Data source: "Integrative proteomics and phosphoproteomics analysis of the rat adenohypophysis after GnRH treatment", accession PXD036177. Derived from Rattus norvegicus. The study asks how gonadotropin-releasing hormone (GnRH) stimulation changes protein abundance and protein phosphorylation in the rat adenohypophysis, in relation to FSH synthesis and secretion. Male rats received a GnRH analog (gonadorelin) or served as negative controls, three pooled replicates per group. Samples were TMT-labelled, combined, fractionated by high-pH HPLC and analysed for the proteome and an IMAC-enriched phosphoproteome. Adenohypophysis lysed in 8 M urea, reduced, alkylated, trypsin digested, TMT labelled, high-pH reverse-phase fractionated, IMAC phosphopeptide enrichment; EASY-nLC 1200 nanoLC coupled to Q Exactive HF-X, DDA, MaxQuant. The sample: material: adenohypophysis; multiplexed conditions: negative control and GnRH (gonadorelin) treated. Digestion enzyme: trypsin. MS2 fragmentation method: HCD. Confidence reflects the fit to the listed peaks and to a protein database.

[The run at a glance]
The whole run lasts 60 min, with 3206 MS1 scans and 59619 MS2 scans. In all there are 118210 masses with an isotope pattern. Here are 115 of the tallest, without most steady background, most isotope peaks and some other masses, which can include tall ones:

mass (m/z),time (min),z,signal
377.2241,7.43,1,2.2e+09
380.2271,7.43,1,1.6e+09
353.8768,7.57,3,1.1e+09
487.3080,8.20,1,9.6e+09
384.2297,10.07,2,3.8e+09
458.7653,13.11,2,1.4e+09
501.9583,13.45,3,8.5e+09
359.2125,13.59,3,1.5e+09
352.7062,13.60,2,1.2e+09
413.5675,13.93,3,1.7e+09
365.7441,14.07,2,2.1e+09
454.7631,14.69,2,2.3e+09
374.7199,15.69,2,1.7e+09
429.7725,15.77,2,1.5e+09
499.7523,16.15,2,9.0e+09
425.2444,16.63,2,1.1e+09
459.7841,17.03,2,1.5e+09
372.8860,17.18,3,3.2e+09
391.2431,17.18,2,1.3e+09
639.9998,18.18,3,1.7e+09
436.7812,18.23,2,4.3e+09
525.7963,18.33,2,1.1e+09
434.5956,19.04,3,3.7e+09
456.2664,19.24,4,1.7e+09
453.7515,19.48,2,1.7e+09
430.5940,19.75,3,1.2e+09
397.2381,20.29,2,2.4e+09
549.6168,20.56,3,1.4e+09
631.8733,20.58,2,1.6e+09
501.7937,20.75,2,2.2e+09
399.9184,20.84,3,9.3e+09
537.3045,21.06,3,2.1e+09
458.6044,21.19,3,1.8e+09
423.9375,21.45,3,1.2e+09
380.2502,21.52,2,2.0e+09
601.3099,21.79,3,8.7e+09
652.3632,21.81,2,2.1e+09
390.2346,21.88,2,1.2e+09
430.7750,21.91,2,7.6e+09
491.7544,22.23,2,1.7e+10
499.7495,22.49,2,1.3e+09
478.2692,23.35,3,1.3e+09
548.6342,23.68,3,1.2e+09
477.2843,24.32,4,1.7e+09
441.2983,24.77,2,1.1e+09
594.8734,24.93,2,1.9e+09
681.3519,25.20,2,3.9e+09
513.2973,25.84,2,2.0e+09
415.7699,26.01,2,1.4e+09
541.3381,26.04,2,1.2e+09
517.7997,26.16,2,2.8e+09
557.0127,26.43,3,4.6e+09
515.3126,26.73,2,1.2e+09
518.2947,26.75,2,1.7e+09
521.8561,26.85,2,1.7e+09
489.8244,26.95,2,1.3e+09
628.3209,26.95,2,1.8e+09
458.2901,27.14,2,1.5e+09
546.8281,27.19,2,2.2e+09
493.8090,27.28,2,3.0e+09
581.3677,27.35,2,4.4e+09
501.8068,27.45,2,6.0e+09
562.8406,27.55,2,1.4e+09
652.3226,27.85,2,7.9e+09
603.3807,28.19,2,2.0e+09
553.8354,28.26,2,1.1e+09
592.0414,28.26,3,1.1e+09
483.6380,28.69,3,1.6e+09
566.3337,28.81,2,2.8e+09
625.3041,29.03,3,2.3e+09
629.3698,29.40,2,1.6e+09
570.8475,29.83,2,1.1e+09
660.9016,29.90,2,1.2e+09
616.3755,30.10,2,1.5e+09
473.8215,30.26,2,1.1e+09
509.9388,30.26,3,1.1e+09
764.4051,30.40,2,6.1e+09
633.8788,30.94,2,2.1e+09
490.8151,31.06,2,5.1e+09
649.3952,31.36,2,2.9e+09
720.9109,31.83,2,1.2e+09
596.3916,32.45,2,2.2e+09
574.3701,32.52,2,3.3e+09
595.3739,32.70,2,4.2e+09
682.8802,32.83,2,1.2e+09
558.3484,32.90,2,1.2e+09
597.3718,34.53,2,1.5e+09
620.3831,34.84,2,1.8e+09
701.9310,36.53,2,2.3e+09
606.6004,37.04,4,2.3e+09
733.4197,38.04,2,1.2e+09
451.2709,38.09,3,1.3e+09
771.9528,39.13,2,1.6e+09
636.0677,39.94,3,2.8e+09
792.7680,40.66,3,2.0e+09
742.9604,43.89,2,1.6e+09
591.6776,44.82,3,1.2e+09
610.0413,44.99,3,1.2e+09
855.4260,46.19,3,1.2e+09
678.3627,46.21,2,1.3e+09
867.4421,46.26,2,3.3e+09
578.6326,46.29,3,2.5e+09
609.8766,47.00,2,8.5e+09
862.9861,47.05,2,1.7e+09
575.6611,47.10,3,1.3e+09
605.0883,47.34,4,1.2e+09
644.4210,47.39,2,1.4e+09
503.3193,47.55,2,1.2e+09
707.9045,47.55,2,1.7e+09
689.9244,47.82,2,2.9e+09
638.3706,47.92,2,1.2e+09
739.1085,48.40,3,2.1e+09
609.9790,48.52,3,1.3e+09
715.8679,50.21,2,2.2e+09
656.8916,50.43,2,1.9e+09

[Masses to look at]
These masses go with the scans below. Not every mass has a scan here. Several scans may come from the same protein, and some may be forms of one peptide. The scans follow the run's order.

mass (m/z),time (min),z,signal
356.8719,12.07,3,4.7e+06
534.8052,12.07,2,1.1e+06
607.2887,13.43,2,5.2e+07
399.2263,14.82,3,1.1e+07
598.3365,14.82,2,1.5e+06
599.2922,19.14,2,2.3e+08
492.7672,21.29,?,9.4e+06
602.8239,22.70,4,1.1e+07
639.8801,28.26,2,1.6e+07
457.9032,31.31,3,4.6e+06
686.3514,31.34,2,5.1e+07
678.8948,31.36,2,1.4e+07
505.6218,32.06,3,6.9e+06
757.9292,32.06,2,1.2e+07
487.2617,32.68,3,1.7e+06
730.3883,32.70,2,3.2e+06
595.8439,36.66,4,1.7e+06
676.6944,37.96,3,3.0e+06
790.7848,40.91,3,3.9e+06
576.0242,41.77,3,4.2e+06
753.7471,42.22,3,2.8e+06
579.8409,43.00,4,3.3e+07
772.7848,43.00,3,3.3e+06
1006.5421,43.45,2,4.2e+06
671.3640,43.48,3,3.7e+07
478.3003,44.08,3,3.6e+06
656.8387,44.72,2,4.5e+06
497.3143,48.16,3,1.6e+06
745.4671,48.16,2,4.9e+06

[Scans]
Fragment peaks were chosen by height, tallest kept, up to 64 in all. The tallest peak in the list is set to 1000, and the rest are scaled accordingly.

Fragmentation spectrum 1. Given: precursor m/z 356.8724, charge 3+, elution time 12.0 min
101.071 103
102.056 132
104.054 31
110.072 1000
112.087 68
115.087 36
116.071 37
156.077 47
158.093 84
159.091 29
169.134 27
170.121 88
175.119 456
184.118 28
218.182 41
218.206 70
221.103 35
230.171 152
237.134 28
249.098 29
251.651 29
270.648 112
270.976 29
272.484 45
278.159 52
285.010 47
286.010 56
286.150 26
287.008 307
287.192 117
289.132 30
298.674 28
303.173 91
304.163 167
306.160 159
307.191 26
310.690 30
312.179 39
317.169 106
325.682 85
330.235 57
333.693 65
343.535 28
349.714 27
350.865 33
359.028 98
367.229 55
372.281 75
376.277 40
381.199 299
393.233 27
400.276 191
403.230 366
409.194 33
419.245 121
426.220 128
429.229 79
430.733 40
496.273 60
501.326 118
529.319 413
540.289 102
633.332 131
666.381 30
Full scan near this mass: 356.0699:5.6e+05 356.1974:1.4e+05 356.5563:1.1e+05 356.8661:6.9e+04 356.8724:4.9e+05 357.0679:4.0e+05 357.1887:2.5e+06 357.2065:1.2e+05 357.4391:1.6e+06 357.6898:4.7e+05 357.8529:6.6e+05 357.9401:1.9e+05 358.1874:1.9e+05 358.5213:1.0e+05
Peak annotations: 175.119 is y1 +R, 304.163 is y2 +E, 403.230 is y3 +V, 540.289 is y4 +H, 270.648 is y4(2+), 287.192 is b1 +[TMT6plex]-G, 400.276 is b2 +L, 529.319 is b3 +E, 666.381 is b4 +H, 333.693 is b4(2+), 158.093 is y1-NH3, 286.150 is y2-H2O, 372.281 is a2, 501.326 is a3, 350.865 is precursor-H2O(3+), 237.134 is internal HV, 102.056 is imm. E, 110.072 is imm. H, 112.087 is imm. R-NH3, 230.171 is whole tag
What it could be: {"[TMT6plex]-GLEHVER": 0.99}
Source protein: Unconventional myosin-IXb (Myo9b, Q63358) (or a close relative)

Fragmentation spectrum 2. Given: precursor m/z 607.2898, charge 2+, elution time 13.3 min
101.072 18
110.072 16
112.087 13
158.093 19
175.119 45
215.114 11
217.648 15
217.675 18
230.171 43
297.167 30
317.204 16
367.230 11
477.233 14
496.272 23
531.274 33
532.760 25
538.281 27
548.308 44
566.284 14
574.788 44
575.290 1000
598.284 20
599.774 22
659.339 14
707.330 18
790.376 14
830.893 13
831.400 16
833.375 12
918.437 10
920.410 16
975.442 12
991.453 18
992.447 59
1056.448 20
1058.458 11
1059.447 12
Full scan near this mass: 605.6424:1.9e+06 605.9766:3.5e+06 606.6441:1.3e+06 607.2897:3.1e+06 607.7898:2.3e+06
Peak annotations: 175.119 is y1 +R, 317.204 is b1 +[TMT6plex]-S, 477.233 is b2 +C[Carbamidomethyl], 707.330 is b4 +VM, 158.093 is y1-NH3, 215.114 is y2-NH3, 833.375 is y7-CH4SO, 790.376 is b5-CH4SO, 918.437 is b6-CH4SO, 548.308 is a3, 575.290 is precursor-CH4SO(2+), 598.284 is precursor-H2O(2+), 101.072 is imm. Q, 112.087 is imm. R-NH3, 230.171 is whole tag
What it could be: {"[TMT6plex]-SC[Carbamidomethyl]VMM[Oxidation]QGR": 0.70, "[TMT6plex]-SC[Carbamidomethyl]VM[Oxidation]MQGR": 0.20}
Source protein: Purine nucleoside phosphorylase (Pnp, P85973)

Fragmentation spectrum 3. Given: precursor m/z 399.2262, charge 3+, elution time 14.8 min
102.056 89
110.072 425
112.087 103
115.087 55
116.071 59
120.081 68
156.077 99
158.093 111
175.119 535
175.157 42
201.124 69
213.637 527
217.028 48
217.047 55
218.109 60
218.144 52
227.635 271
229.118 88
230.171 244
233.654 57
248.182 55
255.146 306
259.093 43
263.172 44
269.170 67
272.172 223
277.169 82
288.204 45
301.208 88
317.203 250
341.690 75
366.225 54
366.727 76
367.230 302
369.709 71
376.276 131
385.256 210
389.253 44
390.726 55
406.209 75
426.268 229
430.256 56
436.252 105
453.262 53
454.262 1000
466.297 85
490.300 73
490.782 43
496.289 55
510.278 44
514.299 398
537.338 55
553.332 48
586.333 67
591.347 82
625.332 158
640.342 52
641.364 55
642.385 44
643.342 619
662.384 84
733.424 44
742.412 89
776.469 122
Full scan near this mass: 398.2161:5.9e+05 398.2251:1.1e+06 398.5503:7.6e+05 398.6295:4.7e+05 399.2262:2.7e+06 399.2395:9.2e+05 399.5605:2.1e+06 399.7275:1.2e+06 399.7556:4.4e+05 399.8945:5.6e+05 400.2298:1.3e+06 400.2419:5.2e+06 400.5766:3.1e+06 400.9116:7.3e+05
Peak annotations: 175.119 is y1 +R, 272.172 is y2 +P, 385.256 is y3 +L, 514.299 is y4 +E, 643.342 is y5 +E, 742.412 is y6 +V, 317.203 is b1 +[TMT6plex]-S, 454.262 is b2 +H, 227.635 is b2(2+), 553.332 is b3 +V, 277.169 is b3(2+), 341.690 is b4(2+) +E, 406.209 is b5(2+) +E, 158.093 is y1-NH3, 255.146 is y2-NH3, 496.289 is y4-H2O, 625.332 is y5-H2O, 436.252 is b2-H2O, 426.268 is a2, 201.124 is internal VE-CO, 229.118 is internal VE, 259.093 is internal EE, 102.056 is imm. E, 110.072 is imm. H, 112.087 is imm. R-NH3, 230.171 is whole tag
What it could be: {"[TMT6plex]-SHVEELPR": 0.99}
Source protein: Unconventional myosin-IXb (Myo9b, Q63358)

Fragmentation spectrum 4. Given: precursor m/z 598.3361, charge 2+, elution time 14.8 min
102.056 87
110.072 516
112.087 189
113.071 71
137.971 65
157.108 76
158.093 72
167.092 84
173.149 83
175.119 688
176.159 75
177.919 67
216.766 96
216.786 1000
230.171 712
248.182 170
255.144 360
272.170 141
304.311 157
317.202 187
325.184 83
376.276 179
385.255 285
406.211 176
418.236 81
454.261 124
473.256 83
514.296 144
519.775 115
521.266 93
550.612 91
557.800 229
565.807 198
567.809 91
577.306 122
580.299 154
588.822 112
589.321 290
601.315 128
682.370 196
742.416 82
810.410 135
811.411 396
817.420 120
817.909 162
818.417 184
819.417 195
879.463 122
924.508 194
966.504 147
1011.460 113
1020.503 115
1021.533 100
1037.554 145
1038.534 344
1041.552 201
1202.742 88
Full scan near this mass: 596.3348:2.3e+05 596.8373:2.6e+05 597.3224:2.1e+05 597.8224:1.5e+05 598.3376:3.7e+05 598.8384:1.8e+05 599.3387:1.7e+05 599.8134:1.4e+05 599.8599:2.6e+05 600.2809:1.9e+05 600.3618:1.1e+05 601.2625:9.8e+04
The same neutral mass as scan 3, in a different charge state and at about the same time. Shared peaks include that scan's b1, b2, b5(2+), y1, y2, y3, y4 and y6.
Peak annotations: 175.119 is y1 +R, 272.170 is y2 +P, 385.255 is y3 +L, 514.296 is y4 +E, 742.416 is y6 +VE, 879.463 is y7 +H, 317.202 is b1 +[TMT6plex]-S, 454.261 is b2 +H, 682.370 is b4 +VE, 811.411 is b5 +E, 406.211 is b5(2+), 924.508 is b6 +L, 1021.533 is b7 +P, 157.108 is y1-H2O, 158.093 is y1-NH3, 255.144 is y2-NH3, 589.321 is precursor-H2O(2+), 102.056 is imm. E, 110.072 is imm. H, 112.087 is imm. R-NH3, 230.171 is whole tag
What it could be: {"[TMT6plex]-SHVEELPR": 0.99}
Source protein: Unconventional myosin-IXb (Myo9b, Q63358)

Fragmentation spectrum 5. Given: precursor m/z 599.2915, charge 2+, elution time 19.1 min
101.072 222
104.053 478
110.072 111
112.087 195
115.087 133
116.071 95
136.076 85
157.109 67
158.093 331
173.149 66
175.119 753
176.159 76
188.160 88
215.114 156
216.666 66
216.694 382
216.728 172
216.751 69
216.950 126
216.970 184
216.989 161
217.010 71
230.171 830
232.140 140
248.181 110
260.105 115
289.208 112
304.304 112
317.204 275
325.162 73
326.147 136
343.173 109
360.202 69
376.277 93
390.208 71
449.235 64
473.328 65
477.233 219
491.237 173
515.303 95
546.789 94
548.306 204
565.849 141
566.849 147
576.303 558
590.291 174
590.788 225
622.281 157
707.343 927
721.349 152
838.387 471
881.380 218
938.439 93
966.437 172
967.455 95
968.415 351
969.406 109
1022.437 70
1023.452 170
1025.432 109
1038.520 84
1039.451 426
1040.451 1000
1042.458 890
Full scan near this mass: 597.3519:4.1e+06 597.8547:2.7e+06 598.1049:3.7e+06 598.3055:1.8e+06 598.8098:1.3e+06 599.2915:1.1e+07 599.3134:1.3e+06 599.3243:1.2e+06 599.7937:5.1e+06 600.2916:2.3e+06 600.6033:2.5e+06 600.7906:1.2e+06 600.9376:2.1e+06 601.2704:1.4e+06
Peak annotations: 175.119 is y1 +R, 232.140 is y2 +G, 360.202 is y3 +Q, 491.237 is y4 +M, 622.281 is y5 +M, 721.349 is y6 +V, 881.380 is y7 +C[Carbamidomethyl], 317.204 is b1 +[TMT6plex]-S, 477.233 is b2 +C[Carbamidomethyl], 576.303 is b3 +V, 707.343 is b4 +M, 838.387 is b5 +M, 966.437 is b6 +Q, 1023.452 is b7 +G, 157.109 is y1-H2O, 158.093 is y1-NH3, 215.114 is y2-NH3, 343.173 is y3-NH3, 289.208 is a1, 449.235 is a2, 548.306 is a3, 590.291 is precursor-H2O(2+), 260.105 is internal C[Carbamidomethyl]V, 101.072 is imm. Q, 104.053 is imm. M, 112.087 is imm. R-NH3, 230.171 is whole tag, 590.788 is precursor-H2O(2+) iso1
What it could be: {"[TMT6plex]-SC[Carbamidomethyl]VMMQGR": 0.99}
Source protein: Purine nucleoside phosphorylase (Pnp, P85973)

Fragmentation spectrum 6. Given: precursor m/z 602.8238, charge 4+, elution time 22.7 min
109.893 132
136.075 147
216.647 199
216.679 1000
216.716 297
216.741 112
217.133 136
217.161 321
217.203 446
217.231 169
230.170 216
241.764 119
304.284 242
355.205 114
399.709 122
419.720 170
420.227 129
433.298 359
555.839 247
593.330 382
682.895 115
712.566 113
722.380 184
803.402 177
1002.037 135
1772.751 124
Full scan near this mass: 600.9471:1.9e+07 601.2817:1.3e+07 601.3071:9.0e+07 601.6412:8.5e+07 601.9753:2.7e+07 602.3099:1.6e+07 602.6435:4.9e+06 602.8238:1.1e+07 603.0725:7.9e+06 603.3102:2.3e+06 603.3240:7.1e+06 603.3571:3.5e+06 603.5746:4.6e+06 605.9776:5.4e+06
Peak annotations: 433.298 is y2 +GK[TMT6plex], 593.330 is y3 +C[Carbamidomethyl], 722.380 is y4 +E, 555.839 is b6(2+), 136.075 is imm. Y, 230.170 is whole tag
What it could be: {"[TMT6plex]-IHSGEK[TMT6plex]PYGC[Carbamidomethyl]VEC[Carbamidomethyl]GK[TMT6plex]": 0.90}
Source protein: Zinc finger protein 24 (Znf24, Q7TNK3)

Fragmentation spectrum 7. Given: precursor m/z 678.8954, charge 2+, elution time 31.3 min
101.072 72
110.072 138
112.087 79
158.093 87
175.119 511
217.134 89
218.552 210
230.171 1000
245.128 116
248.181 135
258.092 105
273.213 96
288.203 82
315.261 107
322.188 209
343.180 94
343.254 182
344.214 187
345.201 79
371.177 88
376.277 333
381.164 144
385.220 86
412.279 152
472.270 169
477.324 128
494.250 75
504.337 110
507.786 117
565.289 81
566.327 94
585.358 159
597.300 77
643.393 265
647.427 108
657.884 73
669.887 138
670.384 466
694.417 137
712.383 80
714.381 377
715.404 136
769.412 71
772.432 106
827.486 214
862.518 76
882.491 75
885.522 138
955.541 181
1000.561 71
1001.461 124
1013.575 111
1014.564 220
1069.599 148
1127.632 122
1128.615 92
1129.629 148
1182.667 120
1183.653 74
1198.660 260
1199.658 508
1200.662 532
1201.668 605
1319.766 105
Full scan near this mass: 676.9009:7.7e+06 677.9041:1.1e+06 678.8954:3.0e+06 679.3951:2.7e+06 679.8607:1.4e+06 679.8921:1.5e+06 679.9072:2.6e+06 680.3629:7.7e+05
Peak annotations: 175.119 is y1 +R, 288.203 is y2 +L, 643.393 is y5 +IQN, 772.432 is y6 +E, 885.522 is y7 +L, 1013.575 is y8 +Q, 344.214 is b1 +[TMT6plex]-N, 472.270 is b2 +Q, 585.358 is b3 +L, 827.486 is b5 +EI, 955.541 is b6 +Q, 1069.599 is b7 +N, 1182.667 is b8 +L, 158.093 is y1-NH3, 385.220 is y3-NH3, 669.887 is precursor-H2O(2+), 670.384 is precursor-NH3(2+), 101.072 is imm. Q, 112.087 is imm. R-NH3, 230.171 is whole tag
What it could be: {"[TMT6plex]-NQLEIQNLR": 0.99}
Source protein: Pyruvate dehydrogenase phosphatase regulatory subunit, mitochondrial (Pdpr, A0A8I5ZQQ3)

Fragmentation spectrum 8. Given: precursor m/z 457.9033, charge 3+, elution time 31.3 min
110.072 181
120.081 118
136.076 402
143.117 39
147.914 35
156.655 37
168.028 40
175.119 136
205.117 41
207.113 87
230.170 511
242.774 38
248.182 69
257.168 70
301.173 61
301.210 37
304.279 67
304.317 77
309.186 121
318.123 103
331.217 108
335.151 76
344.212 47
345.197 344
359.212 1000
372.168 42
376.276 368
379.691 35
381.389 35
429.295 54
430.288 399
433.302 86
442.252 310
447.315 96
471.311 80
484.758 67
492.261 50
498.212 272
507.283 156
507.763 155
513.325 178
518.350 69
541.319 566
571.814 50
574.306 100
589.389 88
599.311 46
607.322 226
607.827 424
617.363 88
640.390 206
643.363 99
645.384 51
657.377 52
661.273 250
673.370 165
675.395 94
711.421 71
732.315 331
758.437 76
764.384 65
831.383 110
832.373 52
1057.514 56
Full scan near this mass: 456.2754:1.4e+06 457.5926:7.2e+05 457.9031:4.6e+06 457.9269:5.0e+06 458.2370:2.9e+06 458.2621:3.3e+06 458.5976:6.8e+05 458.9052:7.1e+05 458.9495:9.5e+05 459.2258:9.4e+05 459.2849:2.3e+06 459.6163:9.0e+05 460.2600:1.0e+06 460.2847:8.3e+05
Peak annotations: 175.119 is y1 +R, 335.151 is y2 +C[Carbamidomethyl], 498.212 is y3 +Y, 661.273 is y4 +Y, 732.315 is y5 +A, 831.383 is y6 +V, 345.197 is b1 +[TMT6plex]-D, 442.252 is b2 +P, 541.319 is b3 +V, 640.390 is b4 +V, 711.421 is b5 +A, 318.123 is y2-NH3, 513.325 is a3, 136.076 is imm. Y, 230.170 is whole tag
What it could be: {"[TMT6plex]-DPVVAYYC[Carbamidomethyl]R": 0.99}
Source protein: Vacuolar protein sorting-associated protein VTA1 homolog (Vta1, A6JP73)

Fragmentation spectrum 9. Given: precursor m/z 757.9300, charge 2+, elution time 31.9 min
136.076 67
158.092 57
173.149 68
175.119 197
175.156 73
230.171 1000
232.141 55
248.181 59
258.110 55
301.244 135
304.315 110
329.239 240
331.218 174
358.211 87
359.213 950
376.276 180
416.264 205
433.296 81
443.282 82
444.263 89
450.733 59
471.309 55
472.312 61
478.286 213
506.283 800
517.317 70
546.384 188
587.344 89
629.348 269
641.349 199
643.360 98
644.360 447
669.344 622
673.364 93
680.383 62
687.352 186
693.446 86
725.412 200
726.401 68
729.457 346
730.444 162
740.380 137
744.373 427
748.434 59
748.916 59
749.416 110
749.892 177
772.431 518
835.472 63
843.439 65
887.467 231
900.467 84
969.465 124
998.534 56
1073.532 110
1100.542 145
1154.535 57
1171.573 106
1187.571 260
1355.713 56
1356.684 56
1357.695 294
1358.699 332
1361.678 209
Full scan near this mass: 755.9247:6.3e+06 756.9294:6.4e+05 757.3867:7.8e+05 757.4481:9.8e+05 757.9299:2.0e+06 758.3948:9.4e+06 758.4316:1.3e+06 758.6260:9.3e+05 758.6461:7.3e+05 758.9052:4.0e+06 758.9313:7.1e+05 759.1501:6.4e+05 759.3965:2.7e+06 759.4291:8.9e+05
Peak annotations: 376.276 is y1 +K[TMT6plex], 433.296 is y2 +G, 546.384 is y3 +I, 748.434 is y5 +SD, 835.472 is y6 +S, 998.534 is y7 +Y, 517.317 is b3 +[TMT6plex]-SSL, 680.383 is b4 +Y, 969.465 is b7 +SSD, 748.916 is precursor-H2O(2+), 749.416 is precursor-NH3(2+), 136.076 is imm. Y, 230.171 is whole tag
What it could be: {"[TMT6plex]-SSLYSSDIGK[TMT6plex]": 0.90}
Source protein: 2-oxoadipate dehydrogenase complex component E1 (Dhtkd1, Q4KLP0)

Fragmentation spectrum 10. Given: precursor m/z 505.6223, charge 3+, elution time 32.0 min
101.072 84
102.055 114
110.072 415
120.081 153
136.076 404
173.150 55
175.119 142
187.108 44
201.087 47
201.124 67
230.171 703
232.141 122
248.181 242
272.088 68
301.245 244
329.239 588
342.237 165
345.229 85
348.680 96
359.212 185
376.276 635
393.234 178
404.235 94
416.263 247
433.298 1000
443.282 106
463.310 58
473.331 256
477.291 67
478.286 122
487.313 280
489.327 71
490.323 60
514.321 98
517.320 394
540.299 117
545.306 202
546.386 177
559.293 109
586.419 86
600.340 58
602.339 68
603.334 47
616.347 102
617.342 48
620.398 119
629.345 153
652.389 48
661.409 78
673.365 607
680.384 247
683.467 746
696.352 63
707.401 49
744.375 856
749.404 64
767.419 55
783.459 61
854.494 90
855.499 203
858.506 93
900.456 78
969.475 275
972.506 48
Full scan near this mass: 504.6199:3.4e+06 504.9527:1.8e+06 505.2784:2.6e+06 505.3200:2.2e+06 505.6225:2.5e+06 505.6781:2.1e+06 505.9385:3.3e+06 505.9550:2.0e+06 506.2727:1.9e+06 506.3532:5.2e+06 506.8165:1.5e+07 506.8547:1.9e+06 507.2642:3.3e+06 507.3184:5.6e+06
Same neutral mass as scan 9, in a different charge state and at about the same time. The peaks in common include that scan's b3, b4, b7, y1, y2 and y3.
Peak annotations: 376.276 is y1 +K[TMT6plex], 433.298 is y2 +G, 546.386 is y3 +I, 661.409 is y4 +D, 404.235 is b2 +[TMT6plex]-SS, 517.320 is b3 +L, 680.384 is b4 +Y, 767.419 is b5 +S, 969.475 is b7 +SD, 749.404 is b5-H2O, 489.327 is a3, 652.389 is a4, 136.076 is imm. Y, 230.171 is whole tag
What it could be: {"[TMT6plex]-SSLYSSDIGK[TMT6plex]": 0.99}
Source protein: 2-oxoadipate dehydrogenase complex component E1 (Dhtkd1, Q4KLP0)

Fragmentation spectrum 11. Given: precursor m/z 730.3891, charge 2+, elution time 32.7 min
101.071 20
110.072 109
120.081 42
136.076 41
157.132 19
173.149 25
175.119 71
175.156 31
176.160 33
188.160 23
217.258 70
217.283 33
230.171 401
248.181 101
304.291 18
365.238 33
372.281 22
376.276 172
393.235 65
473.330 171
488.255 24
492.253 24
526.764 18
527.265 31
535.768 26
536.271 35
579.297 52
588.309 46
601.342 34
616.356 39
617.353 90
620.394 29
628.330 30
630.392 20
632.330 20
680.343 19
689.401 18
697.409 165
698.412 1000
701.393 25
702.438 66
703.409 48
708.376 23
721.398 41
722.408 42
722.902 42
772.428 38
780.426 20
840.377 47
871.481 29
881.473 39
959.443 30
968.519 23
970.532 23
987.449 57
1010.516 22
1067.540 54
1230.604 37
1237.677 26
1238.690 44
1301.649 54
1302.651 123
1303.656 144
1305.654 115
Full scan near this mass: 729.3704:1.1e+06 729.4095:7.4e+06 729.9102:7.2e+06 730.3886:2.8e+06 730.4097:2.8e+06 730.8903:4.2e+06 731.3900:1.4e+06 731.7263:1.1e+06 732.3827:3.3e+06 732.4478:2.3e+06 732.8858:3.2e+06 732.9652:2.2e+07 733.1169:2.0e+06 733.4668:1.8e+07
Peak annotations: 376.276 is y1 +K[TMT6plex], 473.330 is y2 +P, 620.394 is y3 +F, 780.426 is y4 +C[Carbamidomethyl], 881.473 is y5 +T, 1010.516 is y6 +E, 1067.540 is y7 +G, 393.235 is b1 +[TMT6plex]-Y, 579.297 is b3 +GE, 680.343 is b4 +T, 840.377 is b5 +C[Carbamidomethyl], 987.449 is b6 +F, 365.238 is a1, 959.443 is a6, 120.081 is imm. F, 136.076 is imm. Y, 230.171 is whole tag
What it could be: {"[TMT6plex]-YGETC[Carbamidomethyl]FPK[TMT6plex]": 0.99}
Source protein: Zinc finger protein 24 (Znf24, Q7TNK3)

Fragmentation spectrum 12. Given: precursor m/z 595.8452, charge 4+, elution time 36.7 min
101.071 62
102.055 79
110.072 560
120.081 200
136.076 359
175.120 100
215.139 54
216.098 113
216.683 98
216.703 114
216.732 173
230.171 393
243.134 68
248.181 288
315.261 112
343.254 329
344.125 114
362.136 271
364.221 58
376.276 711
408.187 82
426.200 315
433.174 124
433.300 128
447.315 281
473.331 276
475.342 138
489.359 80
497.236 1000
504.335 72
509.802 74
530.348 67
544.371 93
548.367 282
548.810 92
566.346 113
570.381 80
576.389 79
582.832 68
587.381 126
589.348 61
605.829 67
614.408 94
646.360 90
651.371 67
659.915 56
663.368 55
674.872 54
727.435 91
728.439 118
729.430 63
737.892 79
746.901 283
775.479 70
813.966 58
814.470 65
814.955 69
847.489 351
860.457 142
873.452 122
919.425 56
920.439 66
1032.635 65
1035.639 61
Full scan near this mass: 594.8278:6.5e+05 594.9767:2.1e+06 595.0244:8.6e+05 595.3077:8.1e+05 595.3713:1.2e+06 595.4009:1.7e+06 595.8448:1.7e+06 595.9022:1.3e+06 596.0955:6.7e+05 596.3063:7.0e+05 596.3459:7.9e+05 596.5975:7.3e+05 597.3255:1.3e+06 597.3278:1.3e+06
Peak annotations: 376.276 is y1 +K[TMT6plex], 447.315 is y2 +A, 548.367 is y3 +T, 775.479 is y6 +GGL, 1032.635 is y9 +SGL, 509.802 is b7(2+), 566.346 is b8(2+) +I, 646.360 is b9(2+) +C[Carbamidomethyl], 674.872 is b10(2+) +G, 746.901 is b12(2+) +SG, 860.457 is b15(2+) +LGG, 530.348 is y3-H2O, 737.892 is b12-H2O(2+), 110.072 is imm. H, 230.171 is whole tag
What it could be: {"[TMT6plex]-HRPQ[Deamidated]VAVIC[Carbamidomethyl]GSGLGGLTAK[TMT6plex]": 0.90}
Source protein: Purine nucleoside phosphorylase (Pnp, P85973)

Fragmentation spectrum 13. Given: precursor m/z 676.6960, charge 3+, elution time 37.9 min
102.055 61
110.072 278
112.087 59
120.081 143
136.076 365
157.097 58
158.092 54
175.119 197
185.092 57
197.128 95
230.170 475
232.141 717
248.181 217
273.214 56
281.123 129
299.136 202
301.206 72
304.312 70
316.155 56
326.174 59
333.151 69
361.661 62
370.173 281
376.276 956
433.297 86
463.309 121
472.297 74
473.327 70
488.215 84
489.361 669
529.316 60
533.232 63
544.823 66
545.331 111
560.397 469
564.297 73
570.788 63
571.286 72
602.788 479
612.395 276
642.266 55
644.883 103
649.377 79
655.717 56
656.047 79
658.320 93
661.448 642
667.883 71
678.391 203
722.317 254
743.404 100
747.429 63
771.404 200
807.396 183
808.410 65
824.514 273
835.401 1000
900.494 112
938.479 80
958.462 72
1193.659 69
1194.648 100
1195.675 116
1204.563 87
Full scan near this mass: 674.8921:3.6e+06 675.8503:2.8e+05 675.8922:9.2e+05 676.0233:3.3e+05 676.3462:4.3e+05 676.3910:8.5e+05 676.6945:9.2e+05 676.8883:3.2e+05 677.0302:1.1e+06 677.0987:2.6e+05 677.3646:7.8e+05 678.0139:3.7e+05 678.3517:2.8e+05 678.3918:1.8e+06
Peak annotations: 376.276 is y1 +K[TMT6plex], 489.361 is y2 +I, 560.397 is y3 +A, 661.448 is y4 +T, 824.514 is y5 +Y, 1193.659 is y9, 301.206 is b1 +[TMT6plex]-A, 722.317 is b5, 835.401 is b6 +L, 1204.563 is b10, 644.883 is y10-H2O(2+), 658.320 is b5-CH4SO, 771.404 is b6-CH4SO, 273.214 is a1, 157.097 is internal PS-CO, 185.092 is internal PS, 281.123 is internal PSN-H2O, 299.136 is internal PSN, 370.173 is internal PSNA, 533.232 is internal PSNAY, 136.076 is imm. Y, 230.170 is whole tag
What it could be: {"[TMT6plex]-AC[Carbamidomethyl]M[Oxidation]GGLPSNAYTAIK[TMT6plex]": 0.99}
Source protein: Cathepsin F (Ctsf, Q499S6)

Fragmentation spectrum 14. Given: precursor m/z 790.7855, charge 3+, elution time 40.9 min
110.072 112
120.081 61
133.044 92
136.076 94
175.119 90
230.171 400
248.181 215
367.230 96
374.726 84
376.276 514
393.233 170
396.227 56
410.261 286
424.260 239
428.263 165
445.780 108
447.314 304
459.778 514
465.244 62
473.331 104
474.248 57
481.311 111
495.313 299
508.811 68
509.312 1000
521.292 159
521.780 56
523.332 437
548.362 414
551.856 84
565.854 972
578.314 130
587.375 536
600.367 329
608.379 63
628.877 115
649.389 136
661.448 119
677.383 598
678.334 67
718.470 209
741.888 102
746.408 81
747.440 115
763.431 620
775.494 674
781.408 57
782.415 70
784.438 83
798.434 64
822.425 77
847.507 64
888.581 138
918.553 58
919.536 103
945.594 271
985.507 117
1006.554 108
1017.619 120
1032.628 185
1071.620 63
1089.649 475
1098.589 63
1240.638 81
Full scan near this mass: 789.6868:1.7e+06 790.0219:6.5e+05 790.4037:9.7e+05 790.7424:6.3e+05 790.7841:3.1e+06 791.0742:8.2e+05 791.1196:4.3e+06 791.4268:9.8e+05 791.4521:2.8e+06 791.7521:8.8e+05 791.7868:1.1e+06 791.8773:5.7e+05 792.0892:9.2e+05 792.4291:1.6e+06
Against scan 12, the neutral mass is about 10.02 Da lighter. Recurring here: that scan's y1, y2, y3, y6 and y9. Shifted by that mass, divided by the ion's charge: that scan's b12(2+) to 741.888.
Peak annotations: 376.276 is y1 +K[TMT6plex], 447.314 is y2 +A, 548.362 is y3 +T, 661.448 is y4 +L, 718.470 is y5 +G, 775.494 is y6 +G, 888.581 is y7 +L, 945.594 is y8 +G, 1032.628 is y9 +S, 1089.649 is y10 +G, 1240.638 is y11 +C[Trioxidation], 367.230 is b1 +[TMT6plex]-H, 523.332 is b2 +R, 374.726 is b4(2+) +PQ, 847.507 is b5 +V, 424.260 is b5(2+), 918.553 is b6 +A, 459.778 is b6(2+), 1017.619 is b7 +V, 509.312 is b7(2+), 565.854 is b8(2+) +I, 741.888 is b12(2+), 798.434 is b13(2+) +L, 396.227 is internal PQVA, 608.379 is internal PQVAVI, 110.072 is imm. H, 230.171 is whole tag
What it could be: {"[TMT6plex]-HRPQVAVIC[Trioxidation]GSGLGGLTAK[TMT6plex]": 0.90}
Source protein: Purine nucleoside phosphorylase (Pnp, P85973)

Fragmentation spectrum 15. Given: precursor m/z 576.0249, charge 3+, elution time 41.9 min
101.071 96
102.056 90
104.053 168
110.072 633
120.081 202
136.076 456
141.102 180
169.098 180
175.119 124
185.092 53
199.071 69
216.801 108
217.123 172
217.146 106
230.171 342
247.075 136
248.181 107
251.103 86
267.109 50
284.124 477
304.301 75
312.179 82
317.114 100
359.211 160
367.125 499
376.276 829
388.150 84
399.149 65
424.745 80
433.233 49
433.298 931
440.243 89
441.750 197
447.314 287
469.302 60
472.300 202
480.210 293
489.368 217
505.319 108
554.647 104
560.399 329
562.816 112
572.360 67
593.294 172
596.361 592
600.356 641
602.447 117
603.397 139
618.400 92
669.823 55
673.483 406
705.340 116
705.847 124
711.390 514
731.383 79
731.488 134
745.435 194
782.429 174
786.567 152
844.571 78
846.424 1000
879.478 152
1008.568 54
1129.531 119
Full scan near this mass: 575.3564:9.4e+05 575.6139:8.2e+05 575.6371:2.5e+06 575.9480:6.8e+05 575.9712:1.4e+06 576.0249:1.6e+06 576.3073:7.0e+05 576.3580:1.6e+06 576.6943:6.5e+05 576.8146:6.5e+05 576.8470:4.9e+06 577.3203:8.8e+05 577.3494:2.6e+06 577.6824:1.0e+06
Peak annotations: 376.276 is y1 +K[TMT6plex], 489.368 is y2 +L, 602.447 is y3 +L, 731.488 is y4 +E, 844.571 is y5 +L, 745.435 is b5, 441.750 is b6(2+) +H, 562.816 is b8(2+) +LE, 102.056 is imm. E, 110.072 is imm. H, 230.171 is whole tag
What it could be: {"[TMT6plex]-VVTSEHLELLK[TMT6plex]": 0.98}
Source protein: Aprataxin (Aptx, Q8K4H4)
Likely interfering peptide: [TMT6plex]-ELQMDPADYGK[TMT6plex], charge 3, m/z 575.64; its peaks: 433.298 is y2, 472.300 is b2, 596.361 is y3, 600.356 is b3, 711.390 is y4, 782.429 is y5, 846.424 is b5, 879.478 is y6

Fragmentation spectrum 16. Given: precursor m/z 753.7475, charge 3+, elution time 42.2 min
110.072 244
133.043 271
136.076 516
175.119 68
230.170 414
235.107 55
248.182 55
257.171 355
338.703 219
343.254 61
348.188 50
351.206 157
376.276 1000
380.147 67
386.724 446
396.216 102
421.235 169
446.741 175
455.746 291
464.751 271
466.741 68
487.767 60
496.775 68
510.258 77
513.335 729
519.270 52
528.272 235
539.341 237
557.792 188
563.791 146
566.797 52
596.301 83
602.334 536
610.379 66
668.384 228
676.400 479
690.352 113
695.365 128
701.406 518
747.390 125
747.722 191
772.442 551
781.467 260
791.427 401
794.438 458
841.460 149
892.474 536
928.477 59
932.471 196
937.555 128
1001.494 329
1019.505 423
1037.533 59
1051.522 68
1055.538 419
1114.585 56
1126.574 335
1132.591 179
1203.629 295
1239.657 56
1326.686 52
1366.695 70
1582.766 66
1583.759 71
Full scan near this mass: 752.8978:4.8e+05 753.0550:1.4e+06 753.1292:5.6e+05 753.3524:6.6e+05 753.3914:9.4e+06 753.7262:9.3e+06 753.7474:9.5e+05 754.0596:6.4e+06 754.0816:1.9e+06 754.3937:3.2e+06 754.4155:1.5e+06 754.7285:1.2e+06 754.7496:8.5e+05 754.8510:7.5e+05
Peak annotations: 376.276 is y1 +K[TMT6plex], 539.341 is y2 +Y, 668.384 is y3 +E, 781.467 is y4 +I, 937.555 is y6 +GV, 596.301 is b3 +[TMT6plex]-HND, 695.365 is b4 +V, 348.188 is b4(2+), 794.438 is b5 +V, 496.775 is b7(2+) +PT, 690.352 is b11(2+), 487.767 is b7-H2O(2+), 110.072 is imm. H, 136.076 is imm. Y, 230.170 is whole tag
What it could be: {"[TMT6plex]-HNDVVPTMAQGVIEYK[TMT6plex]": 0.90, "[TMT6plex]-HNDVVPTMAQGVLEYK[TMT6plex]": 0.10}
Source protein: Protein-serine/threonine kinase (Pdk3, A6IPZ9)
Likely interfering peptide: [TMT6plex]-LGSDVAC[Carbamidomethyl]SLAYTDYHK[TMT6plex], charge 3, m/z 753.39; its peaks: 513.335 is y2, 602.334 is b4, 676.400 is y3, 701.406 is b5, 772.442 is b6, 791.427 is y4, 892.474 is y5, 932.471 is b7, 1019.505 is b8, 1055.538 is y6, 1126.574 is y7, 1132.591 is b9, 1203.629 is b10, 1239.657 is y8, 1326.686 is y9, 1366.695 is b11, 1582.766 is b13

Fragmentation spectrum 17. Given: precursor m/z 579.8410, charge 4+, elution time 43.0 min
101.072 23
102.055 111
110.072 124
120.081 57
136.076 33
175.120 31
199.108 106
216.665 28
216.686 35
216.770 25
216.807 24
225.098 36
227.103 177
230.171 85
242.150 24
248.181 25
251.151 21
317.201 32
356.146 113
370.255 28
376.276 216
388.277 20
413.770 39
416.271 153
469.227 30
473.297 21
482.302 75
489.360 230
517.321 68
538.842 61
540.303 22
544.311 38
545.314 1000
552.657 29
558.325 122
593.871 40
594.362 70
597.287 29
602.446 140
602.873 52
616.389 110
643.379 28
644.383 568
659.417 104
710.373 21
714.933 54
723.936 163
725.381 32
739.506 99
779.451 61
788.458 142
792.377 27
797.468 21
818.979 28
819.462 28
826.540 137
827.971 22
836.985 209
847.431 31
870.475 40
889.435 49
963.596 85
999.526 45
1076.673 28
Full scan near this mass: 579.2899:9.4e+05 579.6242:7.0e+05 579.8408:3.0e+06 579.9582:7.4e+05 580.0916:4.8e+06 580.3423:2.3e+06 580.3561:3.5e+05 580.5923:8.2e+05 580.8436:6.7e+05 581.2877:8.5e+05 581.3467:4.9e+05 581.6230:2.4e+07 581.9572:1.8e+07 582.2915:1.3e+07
Peak annotations: 376.276 is y1 +K[TMT6plex], 489.360 is y2 +L, 602.446 is y3 +L, 739.506 is y4 +H, 370.255 is y4(2+), 826.540 is y5 +S, 413.770 is y5(2+), 963.596 is y6 +H, 482.302 is y6(2+), 1076.673 is y7 +L, 538.842 is y7(2+), 602.873 is y8(2+) +Q, 659.417 is y9(2+) +L, 723.936 is y10(2+) +E, 788.458 is y11(2+) +E, 836.985 is y12(2+) +P, 558.325 is y12(3+), 317.201 is b1 +[TMT6plex]-S, 416.271 is b2 +V, 545.314 is b3 +E, 644.383 is b4 +V, 870.475 is b6 +PE, 999.526 is b7 +E, 473.297 is y6-H2O(2+), 593.871 is y8-H2O(2+), 594.362 is y8-NH3(2+), 714.933 is y10-H2O(2+), 779.451 is y11-H2O(2+), 827.971 is y12-H2O(2+), 388.277 is a2, 517.321 is a3, 616.389 is a4, 199.108 is internal PE-CO, 225.098 is internal HS, 227.103 is internal PE, 242.150 is internal LQ, 251.151 is internal LH, 356.146 is internal PEE, 469.227 is internal PEEL, 597.287 is internal PEELQ, 710.373 is internal PEELQL, 101.072 is imm. Q, 102.055 is imm. E, 110.072 is imm. H, 230.171 is whole tag
What it could be: {"[TMT6plex]-SVEVPEELQLHSHLLK[TMT6plex]": 0.99}
Source protein: 2-oxoadipate dehydrogenase complex component E1 (Dhtkd1, Q4KLP0)

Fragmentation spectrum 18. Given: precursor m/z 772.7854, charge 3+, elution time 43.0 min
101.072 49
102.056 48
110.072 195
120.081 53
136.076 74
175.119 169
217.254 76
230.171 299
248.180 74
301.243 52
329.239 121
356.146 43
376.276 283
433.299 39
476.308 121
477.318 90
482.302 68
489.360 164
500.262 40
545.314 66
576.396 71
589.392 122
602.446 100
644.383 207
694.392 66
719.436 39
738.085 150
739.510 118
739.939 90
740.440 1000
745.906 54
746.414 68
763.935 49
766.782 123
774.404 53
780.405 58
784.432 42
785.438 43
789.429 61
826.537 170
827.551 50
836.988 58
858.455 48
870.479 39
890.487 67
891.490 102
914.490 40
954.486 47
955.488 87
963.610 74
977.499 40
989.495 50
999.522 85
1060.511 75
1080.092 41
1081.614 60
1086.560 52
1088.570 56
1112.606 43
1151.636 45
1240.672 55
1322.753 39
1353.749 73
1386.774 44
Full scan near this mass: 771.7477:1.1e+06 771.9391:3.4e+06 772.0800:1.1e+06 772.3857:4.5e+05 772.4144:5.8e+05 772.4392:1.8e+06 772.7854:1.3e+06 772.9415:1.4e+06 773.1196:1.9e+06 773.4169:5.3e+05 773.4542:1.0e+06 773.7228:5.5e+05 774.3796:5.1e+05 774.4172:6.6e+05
The same neutral mass as scan 17, in a different charge state and at about the same time. Recurring here: scan 17's b7, y1, y2, y3, y4, y5, y6(2+) and y12(2+).
Peak annotations: 376.276 is y1 +K[TMT6plex], 489.360 is y2 +L, 602.446 is y3 +L, 739.510 is y4 +H, 826.537 is y5 +S, 482.302 is y6(2+) +H, 836.988 is y12(2+), 545.314 is b3 +[TMT6plex]-SVE, 644.383 is b4 +V, 870.479 is b6 +PE, 999.522 is b7 +E, 1112.606 is b8 +L, 1240.672 is b9 +Q, 1353.749 is b10 +L, 745.906 is b11(2+) +H, 789.429 is b12(2+) +S, 914.490 is b14(2+) +HL, 766.782 is precursor-H2O(3+), 356.146 is internal PEE, 101.072 is imm. Q, 102.056 is imm. E, 110.072 is imm. H, 230.171 is whole tag, 746.414 is b11(2+) iso1
What it could be: {"[TMT6plex]-SVEVPEELQLHSHLLK[TMT6plex]": 0.98}
Source protein: 2-oxoadipate dehydrogenase complex component E1 (Dhtkd1, Q4KLP0)

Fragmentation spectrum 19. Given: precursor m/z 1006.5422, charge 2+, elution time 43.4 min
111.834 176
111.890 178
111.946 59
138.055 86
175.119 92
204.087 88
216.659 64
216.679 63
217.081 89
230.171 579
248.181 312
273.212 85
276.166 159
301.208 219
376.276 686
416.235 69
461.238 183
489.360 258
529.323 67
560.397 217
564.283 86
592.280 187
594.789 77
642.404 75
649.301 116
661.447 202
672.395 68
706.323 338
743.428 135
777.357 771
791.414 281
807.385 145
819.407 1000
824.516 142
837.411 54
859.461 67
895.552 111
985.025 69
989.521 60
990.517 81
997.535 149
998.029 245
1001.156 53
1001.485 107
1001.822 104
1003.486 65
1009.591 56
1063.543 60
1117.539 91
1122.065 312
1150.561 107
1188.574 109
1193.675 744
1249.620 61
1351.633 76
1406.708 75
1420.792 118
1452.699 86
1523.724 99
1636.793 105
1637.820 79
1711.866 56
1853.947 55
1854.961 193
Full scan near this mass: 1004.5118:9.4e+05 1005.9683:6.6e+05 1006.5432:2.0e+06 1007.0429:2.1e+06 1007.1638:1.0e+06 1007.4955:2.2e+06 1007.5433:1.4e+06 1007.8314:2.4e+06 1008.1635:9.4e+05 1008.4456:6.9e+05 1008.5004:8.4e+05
Compared with scan 13, this peptide measures about 16.00 Da lighter. Shared peaks include scan 13's b1, y1, y2, y3, y4, y5 and y9. Shifted by that mass: scan 13's b5 to 706.323, b6 to 819.407, b10 to 1188.574.
Peak annotations: 376.276 is y1 +K[TMT6plex], 489.360 is y2 +I, 560.397 is y3 +A, 661.447 is y4 +T, 824.516 is y5 +Y, 895.552 is y6 +A, 1009.591 is y7 +N, 1193.675 is y9 +PS, 1420.792 is y12 +GGL, 1711.866 is y14 +C[Carbamidomethyl]M, 301.208 is b1 +[TMT6plex]-A, 461.238 is b2 +C[Carbamidomethyl], 592.280 is b3 +M, 649.301 is b4 +G, 706.323 is b5 +G, 819.407 is b6 +L, 1003.486 is b8 +PS, 1117.539 is b9 +N, 1188.574 is b10 +A, 1351.633 is b11 +Y, 1523.724 is b13 +TA, 1636.793 is b14 +I, 273.212 is a1, 564.283 is a3, 791.414 is a6, 997.535 is precursor-H2O(2+), 998.029 is precursor-NH3(2+), 230.171 is whole tag
What it could be: {"[TMT6plex]-AC[Carbamidomethyl]MGGLPSNAYTAIK[TMT6plex]": 0.99}
Source protein: Cathepsin F (Ctsf, Q499S6)

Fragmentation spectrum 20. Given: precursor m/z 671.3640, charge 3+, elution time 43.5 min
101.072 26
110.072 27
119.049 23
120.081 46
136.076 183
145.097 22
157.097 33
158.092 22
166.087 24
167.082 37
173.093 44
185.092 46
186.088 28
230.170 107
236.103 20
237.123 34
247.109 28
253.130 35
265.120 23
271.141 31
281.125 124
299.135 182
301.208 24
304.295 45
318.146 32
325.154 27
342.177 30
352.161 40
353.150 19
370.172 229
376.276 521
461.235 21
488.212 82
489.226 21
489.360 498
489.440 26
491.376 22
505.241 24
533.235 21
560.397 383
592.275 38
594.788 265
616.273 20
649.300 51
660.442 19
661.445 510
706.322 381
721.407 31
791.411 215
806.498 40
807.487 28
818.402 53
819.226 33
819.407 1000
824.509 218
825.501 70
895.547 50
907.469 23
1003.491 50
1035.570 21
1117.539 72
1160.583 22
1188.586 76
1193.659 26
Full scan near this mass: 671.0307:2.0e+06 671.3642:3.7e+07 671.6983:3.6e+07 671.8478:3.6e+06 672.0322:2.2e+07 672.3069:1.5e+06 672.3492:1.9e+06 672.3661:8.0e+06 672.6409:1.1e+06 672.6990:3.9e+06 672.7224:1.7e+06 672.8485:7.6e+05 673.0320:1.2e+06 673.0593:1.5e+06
Same neutral mass as scan 19, at another charge and at about the same time. The peaks in common include scan 19's b8, b9, y1, y2, y3, y4, y5 and y6.
Peak annotations: 376.276 is y1 +K[TMT6plex], 489.360 is y2 +I, 560.397 is y3 +A, 661.445 is y4 +T, 824.509 is y5 +Y, 895.547 is y6 +A, 301.208 is b1 +[TMT6plex]-A, 461.235 is b2 +C[Carbamidomethyl], 592.275 is b3 +M, 649.300 is b4 +G, 706.322 is b5 +G, 819.407 is b6 +L, 1003.491 is b8 +PS, 1117.539 is b9 +N, 806.498 is y5-H2O, 807.487 is y5-NH3, 791.411 is a6, 145.097 is internal TA-CO, 157.097 is internal PS-CO, 158.092 is internal NA-CO, 167.082 is internal PS-H2O, 173.093 is internal TA, 185.092 is internal PS, 186.088 is internal NA, 237.123 is internal YT-CO, 247.109 is internal YT-H2O, 265.120 is internal YT, 281.125 is internal PSN-H2O, 299.135 is internal PSN, 370.172 is internal PSNA, 533.235 is internal PSNAY, 136.076 is imm. Y, 230.170 is whole tag
What it could be: {"[TMT6plex]-AC[Carbamidomethyl]MGGLPSNAYTAIK[TMT6plex]": 0.99}
Source protein: Cathepsin F (Ctsf, Q499S6)

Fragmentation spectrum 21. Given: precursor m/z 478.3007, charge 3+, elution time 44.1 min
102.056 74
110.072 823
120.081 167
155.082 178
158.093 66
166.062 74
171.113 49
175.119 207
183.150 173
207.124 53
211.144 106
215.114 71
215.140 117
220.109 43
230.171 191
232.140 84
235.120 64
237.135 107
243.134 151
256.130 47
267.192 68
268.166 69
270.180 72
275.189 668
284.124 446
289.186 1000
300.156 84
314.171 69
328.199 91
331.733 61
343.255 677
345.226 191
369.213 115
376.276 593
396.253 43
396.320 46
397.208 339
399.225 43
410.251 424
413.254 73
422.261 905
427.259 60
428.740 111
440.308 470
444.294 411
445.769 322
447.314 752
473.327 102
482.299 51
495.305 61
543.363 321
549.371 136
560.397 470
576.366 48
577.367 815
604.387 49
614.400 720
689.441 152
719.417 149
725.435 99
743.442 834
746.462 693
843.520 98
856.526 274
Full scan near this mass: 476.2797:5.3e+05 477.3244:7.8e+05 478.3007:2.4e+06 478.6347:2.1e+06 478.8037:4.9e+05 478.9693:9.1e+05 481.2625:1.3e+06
Peak annotations: 175.119 is y1 +R, 232.140 is y2 +G, 345.226 is y3 +I, 444.294 is y4 +V, 543.363 is y5 +V, 614.400 is y6 +A, 743.442 is y7 +E, 856.526 is y8 +L, 343.255 is b1 +[TMT6plex]-L, 440.308 is b2 +P, 577.367 is b3 +H, 289.186 is b3(2+), 410.251 is b5(2+) +LE, 445.769 is b6(2+) +A, 495.305 is b7(2+) +V, 158.093 is y1-NH3, 215.114 is y2-NH3, 328.199 is y3-NH3, 725.435 is y7-H2O, 549.371 is a3, 171.113 is internal AV, 207.124 is internal PH-CO, 215.140 is internal LE-CO, 235.120 is internal PH, 243.134 is internal LE, 270.180 is internal AVV, 300.156 is internal EAV, 314.171 is internal LEA, 399.225 is internal EAVV, 102.056 is imm. E, 110.072 is imm. H, 230.171 is whole tag
What it could be: {"[TMT6plex]-LPHLEAVVIGR": 0.99}
Source protein: Aprataxin (Aptx, Q8K4H4)

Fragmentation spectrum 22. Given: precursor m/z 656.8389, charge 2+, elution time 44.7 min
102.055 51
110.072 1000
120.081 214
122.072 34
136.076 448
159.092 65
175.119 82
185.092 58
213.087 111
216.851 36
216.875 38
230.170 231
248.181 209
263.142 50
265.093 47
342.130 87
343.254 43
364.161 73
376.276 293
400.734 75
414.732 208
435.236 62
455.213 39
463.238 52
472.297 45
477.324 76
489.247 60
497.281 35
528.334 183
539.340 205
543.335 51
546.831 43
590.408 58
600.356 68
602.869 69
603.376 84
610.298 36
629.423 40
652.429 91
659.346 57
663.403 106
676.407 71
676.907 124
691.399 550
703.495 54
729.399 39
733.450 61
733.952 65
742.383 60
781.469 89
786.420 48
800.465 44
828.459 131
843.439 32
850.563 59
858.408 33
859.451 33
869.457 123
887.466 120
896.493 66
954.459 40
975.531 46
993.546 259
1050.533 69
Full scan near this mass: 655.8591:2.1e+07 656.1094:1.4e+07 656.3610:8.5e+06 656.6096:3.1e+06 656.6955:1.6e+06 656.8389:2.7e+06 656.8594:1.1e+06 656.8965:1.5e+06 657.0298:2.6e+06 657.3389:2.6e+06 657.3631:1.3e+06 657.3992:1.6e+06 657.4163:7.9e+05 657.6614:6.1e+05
Peak annotations: 263.142 is y2 +IM, 954.459 is y8, 472.297 is b2 +[TMT6plex]-EL, 600.356 is b3 +Q, 729.399 is b4 +E, 786.420 is b5 +G, 887.466 is b6 +T, 1050.533 is b7 +Y, 869.457 is b6-H2O, 102.055 is imm. E, 136.076 is imm. Y, 230.170 is whole tag
What it could be: {"[TMT6plex]-ELQEGTYIM": 0.85}
Source protein: Purine nucleoside phosphorylase (Pnp, P85973)

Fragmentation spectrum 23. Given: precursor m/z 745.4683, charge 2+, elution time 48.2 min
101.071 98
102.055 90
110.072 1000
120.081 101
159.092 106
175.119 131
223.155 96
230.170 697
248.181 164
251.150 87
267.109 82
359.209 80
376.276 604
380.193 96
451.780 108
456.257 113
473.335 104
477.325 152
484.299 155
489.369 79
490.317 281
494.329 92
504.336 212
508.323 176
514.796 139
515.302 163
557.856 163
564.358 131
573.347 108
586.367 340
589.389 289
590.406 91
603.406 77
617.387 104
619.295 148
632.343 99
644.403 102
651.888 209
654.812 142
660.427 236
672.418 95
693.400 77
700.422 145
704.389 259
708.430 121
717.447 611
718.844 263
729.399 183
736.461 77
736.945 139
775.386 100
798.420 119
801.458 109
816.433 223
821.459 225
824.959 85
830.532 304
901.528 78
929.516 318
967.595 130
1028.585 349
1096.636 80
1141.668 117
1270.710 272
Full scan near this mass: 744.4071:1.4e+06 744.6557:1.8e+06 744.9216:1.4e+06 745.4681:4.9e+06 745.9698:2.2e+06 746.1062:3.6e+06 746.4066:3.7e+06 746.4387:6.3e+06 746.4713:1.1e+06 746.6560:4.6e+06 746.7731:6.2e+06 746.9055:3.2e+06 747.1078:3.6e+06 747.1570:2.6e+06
Peak annotations: 376.276 is y1 +K[TMT6plex], 477.325 is y2 +T, 590.406 is y3 +L, 359.209 is b1 +[TMT6plex]-E, 573.347 is b3 +TL, 672.418 is b4 +V, 801.458 is b5 +E, 557.856 is y8-NH3(2+), 1096.636 is b8-H2O, 736.461 is precursor-H2O(2+), 736.945 is precursor-NH3(2+), 102.055 is imm. E, 230.170 is whole tag
What it could be: {"[TMT6plex]-ETLVEVLTK[TMT6plex]": 0.90}
Source protein: Unconventional myosin-IXb (Myo9b, Q63358)
Likely interfering peptide: [TMT6plex]-GLDVDSLVIEHIQVNK[TMT6plex], charge 3, m/z 746.44; its peaks: 490.317 is y2, 515.302 is b3, 589.389 is y3, 717.447 is y4, 729.399 is b5, 816.433 is b6, 830.532 is y5, 929.516 is b7, 967.595 is y6, 1028.585 is b8, 1141.668 is b9, 1270.710 is b10

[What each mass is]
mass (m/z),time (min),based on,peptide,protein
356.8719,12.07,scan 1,[TMT6plex]-GLEHVER,Myo9b (or a close relative)
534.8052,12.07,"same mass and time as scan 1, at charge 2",[TMT6plex]-GLEHVER,Myo9b (or a close relative)
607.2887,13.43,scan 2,[TMT6plex]-SC[Carbamidomethyl]VMM[Oxidation]QGR (site uncertain),Pnp
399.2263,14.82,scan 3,[TMT6plex]-SHVEELPR,Myo9b
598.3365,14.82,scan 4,[TMT6plex]-SHVEELPR,Myo9b
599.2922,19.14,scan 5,[TMT6plex]-SC[Carbamidomethyl]VMMQGR,Pnp
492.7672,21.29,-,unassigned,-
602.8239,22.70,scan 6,[TMT6plex]-IHSGEK[TMT6plex]PYGC[Carbamidomethyl]VEC[Carbamidomethyl]GK[TMT6plex],Znf24
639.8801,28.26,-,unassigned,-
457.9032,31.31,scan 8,[TMT6plex]-DPVVAYYC[Carbamidomethyl]R,Vta1
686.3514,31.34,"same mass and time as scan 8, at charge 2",[TMT6plex]-DPVVAYYC[Carbamidomethyl]R,Vta1
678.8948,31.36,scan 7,[TMT6plex]-NQLEIQNLR,Pdpr
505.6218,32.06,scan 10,[TMT6plex]-SSLYSSDIGK[TMT6plex],Dhtkd1
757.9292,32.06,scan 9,[TMT6plex]-SSLYSSDIGK[TMT6plex],Dhtkd1
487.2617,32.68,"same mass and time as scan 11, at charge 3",[TMT6plex]-YGETC[Carbamidomethyl]FPK[TMT6plex],Znf24
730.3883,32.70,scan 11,[TMT6plex]-YGETC[Carbamidomethyl]FPK[TMT6plex],Znf24
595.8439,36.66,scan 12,[TMT6plex]-HRPQ[Deamidated]VAVIC[Carbamidomethyl]GSGLGGLTAK[TMT6plex],Pnp
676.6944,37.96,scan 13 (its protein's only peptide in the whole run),[TMT6plex]-AC[Carbamidomethyl]M[Oxidation]GGLPSNAYTAIK[TMT6plex],Ctsf (rests on one peptide)
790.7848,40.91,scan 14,[TMT6plex]-HRPQVAVIC[Trioxidation]GSGLGGLTAK[TMT6plex],Pnp
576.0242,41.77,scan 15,[TMT6plex]-VVTSEHLELLK[TMT6plex],Aptx
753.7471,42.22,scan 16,[TMT6plex]-HNDVVPTMAQGVIEYK[TMT6plex],Pdk3
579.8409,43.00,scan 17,[TMT6plex]-SVEVPEELQLHSHLLK[TMT6plex],Dhtkd1
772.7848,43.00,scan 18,[TMT6plex]-SVEVPEELQLHSHLLK[TMT6plex],Dhtkd1
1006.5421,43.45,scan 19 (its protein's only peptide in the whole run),[TMT6plex]-AC[Carbamidomethyl]MGGLPSNAYTAIK[TMT6plex],Ctsf (rests on one peptide)
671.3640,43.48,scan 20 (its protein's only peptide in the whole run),[TMT6plex]-AC[Carbamidomethyl]MGGLPSNAYTAIK[TMT6plex],Ctsf (rests on one peptide)
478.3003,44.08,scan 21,[TMT6plex]-LPHLEAVVIGR,Aptx
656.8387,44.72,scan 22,[TMT6plex]-ELQEGTYIM,Pnp
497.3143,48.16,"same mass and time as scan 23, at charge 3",[TMT6plex]-ETLVEVLTK[TMT6plex],Myo9b
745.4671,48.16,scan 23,[TMT6plex]-ETLVEVLTK[TMT6plex],Myo9b

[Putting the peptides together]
- Scans 1, 3, 4 and 23: 3 peptides of Unconventional myosin-IXb (Myo9b, Q63358). These scans cover residues 447-455, 723-730 and 1148-1154 of its 1980 residues. 1 of the peptides could also come from a close relative.
- Scans 2, 5, 12, 14 and 22: 3 peptides of Purine nucleoside phosphorylase (Pnp, P85973). These scans cover residues 23-41, 77-84 and 186-194 of its 289 residues.
- Scans 6 and 11: 2 peptides of Zinc finger protein 24 (Znf24, Q7TNK3). These scans cover residues 229-236 and 272-286 of its 368 residues.
- Scans 9, 10, 17 and 18: 2 peptides of 2-oxoadipate dehydrogenase complex component E1 (Dhtkd1, Q4KLP0). These scans cover residues 379-388 and 538-553 of its 920 residues.
- Scans 15 and 21: 2 peptides of Aprataxin (Aptx, Q8K4H4). These scans cover residues 18-28 and 202-212 of its 329 residues.